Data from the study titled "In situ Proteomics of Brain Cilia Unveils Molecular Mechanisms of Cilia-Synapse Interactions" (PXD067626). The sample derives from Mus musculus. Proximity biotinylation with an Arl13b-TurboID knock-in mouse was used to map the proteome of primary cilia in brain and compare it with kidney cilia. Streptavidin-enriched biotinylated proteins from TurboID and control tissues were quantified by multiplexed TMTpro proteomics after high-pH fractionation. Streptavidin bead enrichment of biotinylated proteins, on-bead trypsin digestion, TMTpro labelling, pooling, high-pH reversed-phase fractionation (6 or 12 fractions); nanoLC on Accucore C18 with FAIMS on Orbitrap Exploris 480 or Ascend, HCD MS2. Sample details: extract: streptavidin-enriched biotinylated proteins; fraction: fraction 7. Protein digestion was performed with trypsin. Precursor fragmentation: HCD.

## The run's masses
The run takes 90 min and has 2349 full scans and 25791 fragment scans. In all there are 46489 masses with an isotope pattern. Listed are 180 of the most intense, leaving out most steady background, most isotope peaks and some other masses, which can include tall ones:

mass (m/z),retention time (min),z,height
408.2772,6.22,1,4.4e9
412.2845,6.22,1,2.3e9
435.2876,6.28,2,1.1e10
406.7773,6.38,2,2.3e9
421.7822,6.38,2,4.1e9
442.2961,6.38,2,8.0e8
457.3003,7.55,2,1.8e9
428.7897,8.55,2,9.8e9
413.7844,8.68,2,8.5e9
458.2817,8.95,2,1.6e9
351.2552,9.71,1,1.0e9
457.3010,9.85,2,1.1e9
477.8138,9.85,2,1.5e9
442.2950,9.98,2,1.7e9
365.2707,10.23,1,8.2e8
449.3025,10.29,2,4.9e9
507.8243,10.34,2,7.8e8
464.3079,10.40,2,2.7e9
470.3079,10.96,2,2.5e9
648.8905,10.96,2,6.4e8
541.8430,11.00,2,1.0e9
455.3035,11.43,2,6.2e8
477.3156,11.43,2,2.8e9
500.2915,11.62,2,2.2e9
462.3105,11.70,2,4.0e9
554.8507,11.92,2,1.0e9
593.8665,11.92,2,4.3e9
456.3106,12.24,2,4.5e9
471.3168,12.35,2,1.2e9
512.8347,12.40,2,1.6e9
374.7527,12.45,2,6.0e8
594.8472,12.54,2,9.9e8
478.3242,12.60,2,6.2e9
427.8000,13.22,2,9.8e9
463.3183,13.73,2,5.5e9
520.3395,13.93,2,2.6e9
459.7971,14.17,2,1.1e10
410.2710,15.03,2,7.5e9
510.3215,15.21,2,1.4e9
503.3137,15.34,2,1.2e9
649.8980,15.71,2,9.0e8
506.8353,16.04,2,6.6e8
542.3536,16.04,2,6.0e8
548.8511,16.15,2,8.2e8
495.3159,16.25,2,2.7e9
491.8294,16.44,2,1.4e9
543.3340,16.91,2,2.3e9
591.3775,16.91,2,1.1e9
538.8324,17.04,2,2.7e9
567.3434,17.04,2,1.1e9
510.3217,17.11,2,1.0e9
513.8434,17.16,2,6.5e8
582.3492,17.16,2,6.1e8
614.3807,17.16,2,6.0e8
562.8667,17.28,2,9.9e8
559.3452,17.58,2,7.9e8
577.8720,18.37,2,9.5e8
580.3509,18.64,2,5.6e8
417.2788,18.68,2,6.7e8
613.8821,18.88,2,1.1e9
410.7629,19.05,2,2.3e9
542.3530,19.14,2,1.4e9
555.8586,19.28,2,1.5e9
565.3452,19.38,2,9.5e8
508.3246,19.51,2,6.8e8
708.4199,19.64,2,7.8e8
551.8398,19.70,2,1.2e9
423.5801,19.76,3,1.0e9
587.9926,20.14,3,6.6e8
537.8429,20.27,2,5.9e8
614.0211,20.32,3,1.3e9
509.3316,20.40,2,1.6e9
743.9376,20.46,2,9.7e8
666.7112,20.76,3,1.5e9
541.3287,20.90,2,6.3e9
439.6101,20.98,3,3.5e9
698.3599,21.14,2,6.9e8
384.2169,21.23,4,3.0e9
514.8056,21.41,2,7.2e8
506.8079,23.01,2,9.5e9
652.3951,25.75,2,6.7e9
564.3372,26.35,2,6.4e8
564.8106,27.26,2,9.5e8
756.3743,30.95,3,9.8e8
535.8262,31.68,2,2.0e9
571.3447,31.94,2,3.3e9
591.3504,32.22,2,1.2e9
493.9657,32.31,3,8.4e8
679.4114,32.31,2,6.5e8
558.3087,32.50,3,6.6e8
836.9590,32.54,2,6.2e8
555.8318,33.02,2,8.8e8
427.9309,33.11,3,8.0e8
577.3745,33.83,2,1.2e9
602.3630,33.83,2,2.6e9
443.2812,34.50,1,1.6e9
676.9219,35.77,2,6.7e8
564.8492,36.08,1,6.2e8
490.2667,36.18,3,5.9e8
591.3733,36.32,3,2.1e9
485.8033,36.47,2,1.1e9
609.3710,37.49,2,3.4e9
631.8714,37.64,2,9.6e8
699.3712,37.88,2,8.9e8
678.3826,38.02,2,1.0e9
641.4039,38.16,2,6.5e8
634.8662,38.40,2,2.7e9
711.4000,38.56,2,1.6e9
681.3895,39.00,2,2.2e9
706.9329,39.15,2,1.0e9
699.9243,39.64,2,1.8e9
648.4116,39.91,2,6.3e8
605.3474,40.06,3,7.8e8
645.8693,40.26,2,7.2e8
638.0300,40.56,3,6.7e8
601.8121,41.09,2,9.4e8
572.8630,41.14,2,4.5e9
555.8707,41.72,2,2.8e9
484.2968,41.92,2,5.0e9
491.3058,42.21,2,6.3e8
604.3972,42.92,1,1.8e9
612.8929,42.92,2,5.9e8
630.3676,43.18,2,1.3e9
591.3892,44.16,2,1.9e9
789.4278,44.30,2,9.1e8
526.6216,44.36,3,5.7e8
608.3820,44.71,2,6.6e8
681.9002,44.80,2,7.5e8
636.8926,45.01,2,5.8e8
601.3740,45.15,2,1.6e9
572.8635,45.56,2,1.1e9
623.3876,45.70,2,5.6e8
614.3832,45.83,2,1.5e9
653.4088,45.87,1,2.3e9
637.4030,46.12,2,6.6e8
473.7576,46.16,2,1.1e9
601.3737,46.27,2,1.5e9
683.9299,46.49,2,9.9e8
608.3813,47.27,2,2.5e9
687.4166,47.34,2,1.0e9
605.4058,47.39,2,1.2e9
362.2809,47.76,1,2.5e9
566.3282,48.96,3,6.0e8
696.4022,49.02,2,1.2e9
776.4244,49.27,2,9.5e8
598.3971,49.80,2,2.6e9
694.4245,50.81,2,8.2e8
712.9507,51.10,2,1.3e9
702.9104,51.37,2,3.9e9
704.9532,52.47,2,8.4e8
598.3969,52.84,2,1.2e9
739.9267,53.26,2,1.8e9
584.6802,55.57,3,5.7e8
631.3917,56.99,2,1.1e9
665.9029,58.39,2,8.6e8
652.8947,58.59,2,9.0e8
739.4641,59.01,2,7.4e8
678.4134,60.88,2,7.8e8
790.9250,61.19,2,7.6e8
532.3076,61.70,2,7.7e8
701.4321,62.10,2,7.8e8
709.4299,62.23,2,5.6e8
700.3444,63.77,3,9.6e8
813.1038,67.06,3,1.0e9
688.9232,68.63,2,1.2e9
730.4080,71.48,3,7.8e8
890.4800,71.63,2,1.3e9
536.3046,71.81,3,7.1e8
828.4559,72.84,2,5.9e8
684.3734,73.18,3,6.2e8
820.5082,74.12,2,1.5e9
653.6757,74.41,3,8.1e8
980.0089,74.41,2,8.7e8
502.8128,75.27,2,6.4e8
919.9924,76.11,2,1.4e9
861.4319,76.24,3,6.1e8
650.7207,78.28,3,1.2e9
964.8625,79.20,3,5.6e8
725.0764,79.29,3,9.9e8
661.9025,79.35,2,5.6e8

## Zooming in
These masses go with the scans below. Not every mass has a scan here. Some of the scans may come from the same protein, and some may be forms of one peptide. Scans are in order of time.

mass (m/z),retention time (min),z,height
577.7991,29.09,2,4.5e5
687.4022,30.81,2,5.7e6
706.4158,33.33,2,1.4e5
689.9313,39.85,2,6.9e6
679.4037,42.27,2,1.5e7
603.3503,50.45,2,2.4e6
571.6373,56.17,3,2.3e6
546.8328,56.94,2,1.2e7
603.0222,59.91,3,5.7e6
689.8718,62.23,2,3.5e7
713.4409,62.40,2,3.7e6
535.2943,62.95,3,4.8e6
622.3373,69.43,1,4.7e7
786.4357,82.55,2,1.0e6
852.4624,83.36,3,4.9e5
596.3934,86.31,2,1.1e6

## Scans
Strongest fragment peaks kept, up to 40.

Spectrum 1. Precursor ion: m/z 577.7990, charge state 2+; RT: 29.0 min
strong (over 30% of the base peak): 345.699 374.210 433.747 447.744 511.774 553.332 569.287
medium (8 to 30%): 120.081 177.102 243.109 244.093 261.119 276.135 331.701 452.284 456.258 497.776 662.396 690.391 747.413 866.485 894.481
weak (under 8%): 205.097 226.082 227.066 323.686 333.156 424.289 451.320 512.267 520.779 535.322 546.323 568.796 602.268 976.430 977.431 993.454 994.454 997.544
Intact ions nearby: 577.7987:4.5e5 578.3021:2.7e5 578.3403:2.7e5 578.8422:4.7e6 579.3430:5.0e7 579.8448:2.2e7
Assigned peaks: 261.119 [y2] | 602.268 [y5] | 452.284 [b1] | 553.332 [b2] | 690.391 [b3] | 747.413 [b4] | 374.210 [b4^2] | 894.481 [b5] | 447.744 [b5^2] | 511.774 [b6^2] | 243.109 [y2-18] | 244.093 [y2-17] | 535.322 [b2-18] | 424.289 [a1] | 662.396 [a3] | 866.485 [a5] | 568.796 [parent-18^2] | 569.287 [parent-17^2] | 177.102 [int. GF-28] | 205.097 [int. GF] | 276.135 [int. FQ] | 333.156 [int. GFQ] | 120.081 [immonium F]
What it could be:
  (tmtpro)-FTHGFQN, near certain, 98%

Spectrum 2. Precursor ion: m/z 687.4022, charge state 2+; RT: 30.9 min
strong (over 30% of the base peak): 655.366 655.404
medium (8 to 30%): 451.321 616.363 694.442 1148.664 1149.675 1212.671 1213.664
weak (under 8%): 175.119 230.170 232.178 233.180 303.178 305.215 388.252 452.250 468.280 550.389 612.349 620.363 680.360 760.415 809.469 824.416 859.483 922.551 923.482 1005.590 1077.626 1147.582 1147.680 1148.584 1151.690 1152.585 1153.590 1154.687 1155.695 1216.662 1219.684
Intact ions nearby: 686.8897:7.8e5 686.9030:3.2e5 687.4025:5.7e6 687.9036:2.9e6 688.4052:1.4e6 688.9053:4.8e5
Assigned peaks: 451.321 [y1] | 550.389 [y2] | 694.442 [y4] | 809.469 [y5] | 922.551 [y6] | 452.250 [b1] | 680.360 [b3] | 824.416 [b5] | 923.482 [b6] | 616.363 [b3-64] | 760.415 [b5-64] | 859.483 [b6-64] | 655.404 [parent-64^2] | 305.215 [tag ion]
What it could be:
  (tmtpro)-M(ox)LDGSVK(tmtpro), very likely, 90%

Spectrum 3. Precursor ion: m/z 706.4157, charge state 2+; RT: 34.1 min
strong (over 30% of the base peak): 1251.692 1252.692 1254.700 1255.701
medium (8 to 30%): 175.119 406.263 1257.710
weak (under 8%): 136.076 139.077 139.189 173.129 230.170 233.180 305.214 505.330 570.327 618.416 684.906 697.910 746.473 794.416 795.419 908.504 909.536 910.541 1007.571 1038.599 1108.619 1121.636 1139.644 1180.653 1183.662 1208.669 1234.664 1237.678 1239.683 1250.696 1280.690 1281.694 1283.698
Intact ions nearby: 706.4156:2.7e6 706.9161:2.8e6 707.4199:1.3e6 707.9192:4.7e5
Assigned peaks: 175.119 [y1] | 794.416 [y6] | 406.263 [b1] | 505.330 [b2] | 618.416 [b3] | 746.473 [b4] | 909.536 [b5] | 136.076 [immonium Y] | 305.214 [tag ion]
What it could be:
  (tmtpro)-TVIQYQTVR, very likely, 90%

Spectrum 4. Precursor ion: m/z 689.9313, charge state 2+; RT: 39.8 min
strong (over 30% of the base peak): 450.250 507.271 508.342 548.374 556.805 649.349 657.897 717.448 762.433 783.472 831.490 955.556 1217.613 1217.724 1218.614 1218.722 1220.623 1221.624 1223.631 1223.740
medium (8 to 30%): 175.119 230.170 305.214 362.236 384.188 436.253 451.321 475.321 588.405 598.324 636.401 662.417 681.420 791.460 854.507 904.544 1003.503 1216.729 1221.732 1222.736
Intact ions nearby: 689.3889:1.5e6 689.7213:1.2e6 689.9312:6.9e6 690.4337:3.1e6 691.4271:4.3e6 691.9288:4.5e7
Assigned peaks: 451.321 [y1] | 548.374 [y2] | 662.417 [y3] | 791.460 [y4] | 904.544 [y5] | 362.236 [b1] | 475.321 [b2] | 588.405 [b3] | 717.448 [b4] | 831.490 [b5] | 681.420 [parent-17^2] | 305.214 [tag ion]
What it could be:
  (tmtpro)-GILENPK(tmtpro), near certain, 99%

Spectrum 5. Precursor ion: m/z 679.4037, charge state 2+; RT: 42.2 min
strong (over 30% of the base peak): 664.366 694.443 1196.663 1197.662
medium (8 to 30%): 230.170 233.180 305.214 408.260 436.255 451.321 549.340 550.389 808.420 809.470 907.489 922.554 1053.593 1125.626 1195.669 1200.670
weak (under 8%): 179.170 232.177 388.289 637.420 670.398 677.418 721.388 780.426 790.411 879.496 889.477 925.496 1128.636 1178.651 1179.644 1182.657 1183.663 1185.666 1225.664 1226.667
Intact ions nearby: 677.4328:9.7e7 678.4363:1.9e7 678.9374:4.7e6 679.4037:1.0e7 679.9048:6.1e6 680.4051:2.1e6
Against scan 2, this peptide measures about 16.00 Da lighter. Shared peaks include that scan's y1, y2, y4, y5 and y6. Moved by the same mass: that scan's b1 to 436.255, b3 to 664.366, b5 to 808.420, b6 to 907.489.
Assigned peaks: 451.321 [y1] | 550.389 [y2] | 637.420 [y3] | 694.443 [y4] | 809.470 [y5] | 922.554 [y6] | 436.255 [b1] | 549.340 [b2] | 664.366 [b3] | 721.388 [b4] | 808.420 [b5] | 907.489 [b6] | 677.418 [y4-17] | 790.411 [b5-18] | 889.477 [b6-18] | 408.260 [a1] | 780.426 [a5] | 879.496 [a6] | 670.398 [parent-18^2] | 305.214 [tag ion]
What it could be:
  (tmtpro)-MLDGSVK(tmtpro), near certain, 99%

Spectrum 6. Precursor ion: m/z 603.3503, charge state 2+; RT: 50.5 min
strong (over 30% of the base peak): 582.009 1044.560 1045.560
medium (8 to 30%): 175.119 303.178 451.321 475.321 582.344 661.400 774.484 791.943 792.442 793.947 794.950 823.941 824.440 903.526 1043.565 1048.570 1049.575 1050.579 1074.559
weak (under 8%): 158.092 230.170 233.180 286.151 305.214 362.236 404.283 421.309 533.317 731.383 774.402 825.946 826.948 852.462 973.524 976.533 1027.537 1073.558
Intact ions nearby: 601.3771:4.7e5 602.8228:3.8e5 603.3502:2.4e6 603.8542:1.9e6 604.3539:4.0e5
Assigned peaks: 175.119 [y1] | 303.178 [y3] | 731.383 [y6] | 362.236 [b1] | 475.321 [b2] | 661.400 [b3] | 774.484 [b4] | 903.526 [b5] | 158.092 [y1-17] | 286.151 [y3-17] | 305.214 [tag ion]
What it could be:
  (tmtpro)-GIWLEAGR, near certain, 99%

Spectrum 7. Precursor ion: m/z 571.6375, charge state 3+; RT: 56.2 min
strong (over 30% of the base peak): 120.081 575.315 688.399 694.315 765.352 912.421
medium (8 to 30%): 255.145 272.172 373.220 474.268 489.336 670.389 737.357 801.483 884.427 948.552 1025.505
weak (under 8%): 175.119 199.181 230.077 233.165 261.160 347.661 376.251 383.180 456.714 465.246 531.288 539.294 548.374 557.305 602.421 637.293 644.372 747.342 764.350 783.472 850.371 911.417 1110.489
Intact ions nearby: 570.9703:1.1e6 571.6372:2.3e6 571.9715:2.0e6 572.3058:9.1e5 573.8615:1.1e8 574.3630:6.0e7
Assigned peaks: 175.119 [y1] | 272.172 [y2] | 373.220 [y3] | 474.268 [y4] | 575.315 [y5] | 688.399 [y6] | 801.483 [y7] | 948.552 [y8] | 465.246 [b1] | 637.293 [b3] | 694.315 [b4] | 765.352 [b5] | 912.421 [b6] | 1025.505 [b7] | 255.145 [y2-17] | 557.305 [y5-18] | 670.389 [y6-18] | 783.472 [y7-18] | 747.342 [b5-18] | 737.357 [a5] | 884.427 [a6] | 230.077 [int. GDG] | 233.165 [int. FL-28] | 261.160 [int. FL] | 120.081 [immonium F]
What it could be:
  (tmtpro)-C(cam)GDGAFLLTTTPR, near certain, 99%

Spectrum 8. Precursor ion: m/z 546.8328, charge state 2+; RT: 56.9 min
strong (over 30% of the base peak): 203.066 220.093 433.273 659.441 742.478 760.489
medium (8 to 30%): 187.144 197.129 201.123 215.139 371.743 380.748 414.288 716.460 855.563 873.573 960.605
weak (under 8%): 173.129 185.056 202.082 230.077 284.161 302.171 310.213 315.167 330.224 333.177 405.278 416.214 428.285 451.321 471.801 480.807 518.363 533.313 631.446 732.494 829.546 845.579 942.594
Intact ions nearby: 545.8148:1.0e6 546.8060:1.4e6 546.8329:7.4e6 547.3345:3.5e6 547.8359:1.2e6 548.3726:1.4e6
Assigned peaks: 220.093 [y2] | 333.177 [y3] | 433.273 [b1] | 659.441 [b3] | 760.489 [b4] | 873.573 [b5] | 960.605 [b6] | 202.082 [y2-18] | 203.066 [y2-17] | 315.167 [y3-18] | 416.214 [y4-18] | 742.478 [b4-18] | 855.563 [b5-18] | 942.594 [b6-18] | 405.278 [a1] | 518.363 [a2] | 631.446 [a3] | 732.494 [a4] | 845.579 [a5] | 173.129 [int. LS-28] | 187.144 [int. LT-28] | 197.129 [int. LT-18] | 201.123 [int. LS] | 215.139 [int. LT] | 284.161 [int. TLS-18] | 302.171 [int. TLS]
What it could be:
  (tmtpro)-QLLTLSN, near certain, 98%

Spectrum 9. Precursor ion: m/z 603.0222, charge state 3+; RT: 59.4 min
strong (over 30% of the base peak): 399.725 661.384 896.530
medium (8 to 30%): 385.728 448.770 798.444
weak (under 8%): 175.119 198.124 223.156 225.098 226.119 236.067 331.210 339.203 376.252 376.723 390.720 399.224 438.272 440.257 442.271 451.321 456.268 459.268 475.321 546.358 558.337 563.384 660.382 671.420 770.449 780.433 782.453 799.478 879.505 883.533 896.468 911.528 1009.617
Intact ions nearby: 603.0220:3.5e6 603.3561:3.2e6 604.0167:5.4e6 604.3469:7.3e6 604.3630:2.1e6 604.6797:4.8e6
Assigned peaks: 175.119 [y1] | 331.210 [y3] | 459.268 [y4] | 558.337 [y5] | 671.420 [y6] | 799.478 [y7] | 896.530 [y8] | 448.770 [y8^2] | 1009.617 [y9] | 376.252 [b1] | 475.321 [b2] | 546.358 [b3] | 661.384 [b4] | 798.444 [b5] | 399.725 [b5^2] | 911.528 [b6] | 456.268 [b6^2] | 782.453 [y7-17] | 879.505 [y8-17] | 440.257 [y8-17^2] | 780.433 [b5-18] | 390.720 [b5-18^2] | 770.449 [a5] | 883.533 [a6] | 198.124 [int. PQ-28] | 226.119 [int. PQ] | 339.203 [int. IPQ] | 438.272 [int. PQLV]
What it could be:
  (tmtpro)-AVADHIPQLVQGVR, near certain, 99%

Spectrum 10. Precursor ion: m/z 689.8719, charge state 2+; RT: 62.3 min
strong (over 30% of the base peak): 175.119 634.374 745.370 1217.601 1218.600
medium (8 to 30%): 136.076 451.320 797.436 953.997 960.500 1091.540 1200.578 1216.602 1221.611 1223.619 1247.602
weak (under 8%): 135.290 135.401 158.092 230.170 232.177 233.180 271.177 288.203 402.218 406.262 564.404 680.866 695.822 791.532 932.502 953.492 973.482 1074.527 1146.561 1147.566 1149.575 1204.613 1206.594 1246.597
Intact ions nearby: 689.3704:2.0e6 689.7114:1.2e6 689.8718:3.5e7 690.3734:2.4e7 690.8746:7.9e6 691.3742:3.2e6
Assigned peaks: 175.119 [y1] | 288.203 [y2] | 745.370 [y5] | 973.482 [y7] | 406.262 [b1] | 634.374 [b3] | 797.436 [b4] | 960.500 [b5] | 1091.540 [b6] | 158.092 [y1-17] | 271.177 [y2-17] | 402.218 [y3-17] | 932.502 [a5] | 680.866 [parent-18^2] | 136.076 [immonium Y]
What it could be:
  (tmtpro)-TLDYYMLR, near certain, 99%

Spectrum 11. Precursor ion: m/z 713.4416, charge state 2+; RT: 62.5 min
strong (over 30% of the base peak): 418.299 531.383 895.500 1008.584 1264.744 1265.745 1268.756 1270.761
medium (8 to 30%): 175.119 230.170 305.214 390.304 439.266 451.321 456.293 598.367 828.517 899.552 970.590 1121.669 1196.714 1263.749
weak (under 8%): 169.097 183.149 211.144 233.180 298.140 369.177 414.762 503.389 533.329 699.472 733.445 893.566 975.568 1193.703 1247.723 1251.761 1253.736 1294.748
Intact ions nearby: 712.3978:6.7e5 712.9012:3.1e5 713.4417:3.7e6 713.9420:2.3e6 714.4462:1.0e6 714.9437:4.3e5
Assigned peaks: 175.119 [y1] | 456.293 [y4] | 598.367 [y6] | 895.500 [y9] | 1008.584 [y10] | 418.299 [b1] | 531.383 [b2] | 699.472 [b4] | 828.517 [b5] | 899.552 [b6] | 970.590 [b7] | 1251.761 [b10] | 439.266 [y4-17] | 390.304 [a1] | 503.389 [a2] | 169.097 [int. PA] | 183.149 [int. LP-28] | 211.144 [int. LP] | 298.140 [int. PAE] | 369.177 [int. PAEA] | 305.214 [tag ion]
What it could be:
  (tmtpro)-LLPAEAAPLAR, near certain, 99%

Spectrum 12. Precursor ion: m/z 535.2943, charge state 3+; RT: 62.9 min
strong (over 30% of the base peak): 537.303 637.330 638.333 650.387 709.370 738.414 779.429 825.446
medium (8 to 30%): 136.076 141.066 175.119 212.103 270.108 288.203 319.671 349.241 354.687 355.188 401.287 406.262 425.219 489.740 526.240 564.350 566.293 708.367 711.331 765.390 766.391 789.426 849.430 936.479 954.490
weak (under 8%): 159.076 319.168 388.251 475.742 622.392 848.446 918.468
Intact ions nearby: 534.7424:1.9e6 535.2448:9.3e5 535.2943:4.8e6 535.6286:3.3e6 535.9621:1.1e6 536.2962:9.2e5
Assigned peaks: 175.119 [y1] | 288.203 [y2] | 401.287 [y3] | 564.350 [y4] | 738.414 [y6] | 825.446 [y7] | 954.490 [y8] | 406.262 [b1] | 537.303 [b2] | 650.387 [b3] | 779.429 [b4] | 936.479 [y8-18] | 848.446 [b5-18] | 622.392 [a3] | 136.076 [immonium Y]
What it could be:
  (tmtpro)-TMLESSSYLIR, near certain, 99%

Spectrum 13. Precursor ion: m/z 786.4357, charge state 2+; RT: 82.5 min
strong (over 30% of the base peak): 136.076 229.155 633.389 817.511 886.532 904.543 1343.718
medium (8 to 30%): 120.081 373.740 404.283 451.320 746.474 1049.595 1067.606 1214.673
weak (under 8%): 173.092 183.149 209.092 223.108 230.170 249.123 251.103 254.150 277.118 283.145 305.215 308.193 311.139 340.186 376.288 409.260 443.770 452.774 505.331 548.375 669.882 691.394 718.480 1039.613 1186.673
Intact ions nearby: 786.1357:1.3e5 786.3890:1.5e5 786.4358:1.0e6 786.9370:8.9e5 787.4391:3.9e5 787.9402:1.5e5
Assigned peaks: 229.155 [y2] | 404.283 [b1] | 505.331 [b2] | 633.389 [b3] | 746.474 [b4] | 817.511 [b5] | 904.543 [b6] | 1067.606 [b7] | 1214.673 [b8] | 1343.718 [b9] | 340.186 [y3-18] | 886.532 [b6-18] | 1049.595 [b7-18] | 376.288 [a1] | 718.480 [a4] | 1039.613 [a7] | 1186.673 [a8] | 223.108 [int. SY-28] | 249.123 [int. FE-28] | 251.103 [int. SY] | 277.118 [int. FE] | 283.145 [int. YF-28] | 311.139 [int. YF] | 120.081 [immonium F] | 136.076 [immonium Y] | 305.215 [tag ion]
What it could be:
  (tmtpro)-VTQLASYFEPL, near certain, 99%

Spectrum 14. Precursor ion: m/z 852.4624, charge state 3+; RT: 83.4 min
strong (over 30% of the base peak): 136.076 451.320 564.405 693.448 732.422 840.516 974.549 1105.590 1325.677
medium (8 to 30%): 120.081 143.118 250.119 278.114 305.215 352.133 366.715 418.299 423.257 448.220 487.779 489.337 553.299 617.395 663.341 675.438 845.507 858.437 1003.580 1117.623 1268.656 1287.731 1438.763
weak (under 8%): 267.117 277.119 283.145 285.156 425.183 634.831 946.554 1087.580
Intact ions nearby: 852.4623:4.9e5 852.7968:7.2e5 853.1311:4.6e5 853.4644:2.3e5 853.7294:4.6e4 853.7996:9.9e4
Assigned peaks: 451.320 [y1] | 564.405 [y2] | 693.448 [y3] | 840.516 [y4] | 1003.580 [y5] | 1117.623 [y6] | 1287.731 [y8] | 418.299 [b1] | 489.337 [b2] | 617.395 [b3] | 732.422 [b4] | 845.507 [b5] | 974.549 [b6] | 1105.590 [b7] | 1268.656 [b8] | 1325.677 [b9] | 1438.763 [b10] | 675.438 [y3-18] | 1087.580 [b7-18] | 946.554 [a6] | 250.119 [int. NY-28] | 277.119 [int. FE] | 278.114 [int. NY] | 285.156 [int. GIN] | 352.133 [int. MYG] | 425.183 [int. NYF] | 448.220 [int. YGIN] | 120.081 [immonium F] | 136.076 [immonium Y] | 305.215 [tag ion]
What it could be:
  (tmtpro)-IAQDLEMYGINYFEIK(tmtpro), near certain, 99%

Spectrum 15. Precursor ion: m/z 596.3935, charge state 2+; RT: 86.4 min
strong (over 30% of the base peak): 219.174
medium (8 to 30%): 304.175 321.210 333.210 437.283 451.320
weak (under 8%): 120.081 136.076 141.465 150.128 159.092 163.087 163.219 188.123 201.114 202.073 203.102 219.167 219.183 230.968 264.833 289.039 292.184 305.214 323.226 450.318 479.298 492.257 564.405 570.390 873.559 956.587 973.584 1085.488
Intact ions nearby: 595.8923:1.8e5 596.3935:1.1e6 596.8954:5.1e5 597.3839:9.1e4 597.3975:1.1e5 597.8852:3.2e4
Assigned peaks: -
What it could be: unassigned

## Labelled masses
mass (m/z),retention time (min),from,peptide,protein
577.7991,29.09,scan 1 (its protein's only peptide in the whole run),(tmtpro)-FTHGFQN,Atp6v0a1 (rests on one peptide)
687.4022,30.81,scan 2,(tmtpro)-M(ox)LDGSVK(tmtpro),Tln2
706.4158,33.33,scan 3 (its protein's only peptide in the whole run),(tmtpro)-TVIQYQTVR,Ctdnep1 (rests on one peptide)
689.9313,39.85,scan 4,(tmtpro)-GILENPK(tmtpro),Ass1
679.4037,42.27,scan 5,(tmtpro)-MLDGSVK(tmtpro),Tln2
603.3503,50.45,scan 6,(tmtpro)-GIWLEAGR,Tln2
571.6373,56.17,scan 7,(tmtpro)-C(cam)GDGAFLLTTTPR,Pspc1
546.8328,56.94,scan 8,(tmtpro)-QLLTLSN,Ezr
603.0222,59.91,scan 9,(tmtpro)-AVADHIPQLVQGVR,Tln2
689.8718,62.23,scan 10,(tmtpro)-TLDYYMLR,Tln2
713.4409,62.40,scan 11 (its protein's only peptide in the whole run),(tmtpro)-LLPAEAAPLAR,Ppox (rests on one peptide)
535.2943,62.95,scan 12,(tmtpro)-TMLESSSYLIR,Tln2
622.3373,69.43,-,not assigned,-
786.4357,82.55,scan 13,(tmtpro)-VTQLASYFEPL,Tln2
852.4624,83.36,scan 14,(tmtpro)-IAQDLEMYGINYFEIK(tmtpro),Ezr
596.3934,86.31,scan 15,not assigned,-

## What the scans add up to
- Scans 2, 5, 6, 9, 10, 12 and 13: 6 peptides of Talin-2 (Tln2, Q71LX4). These scans cover residues 61-76, 94-100, 961-974, 1608-1618 and 1734-1744 of its 2375 residues.
- Scans 8 and 14: 2 peptides of Ezrin (Ezr, P26040). These scans cover residues 194-209 and 530-536 of its 586 residues.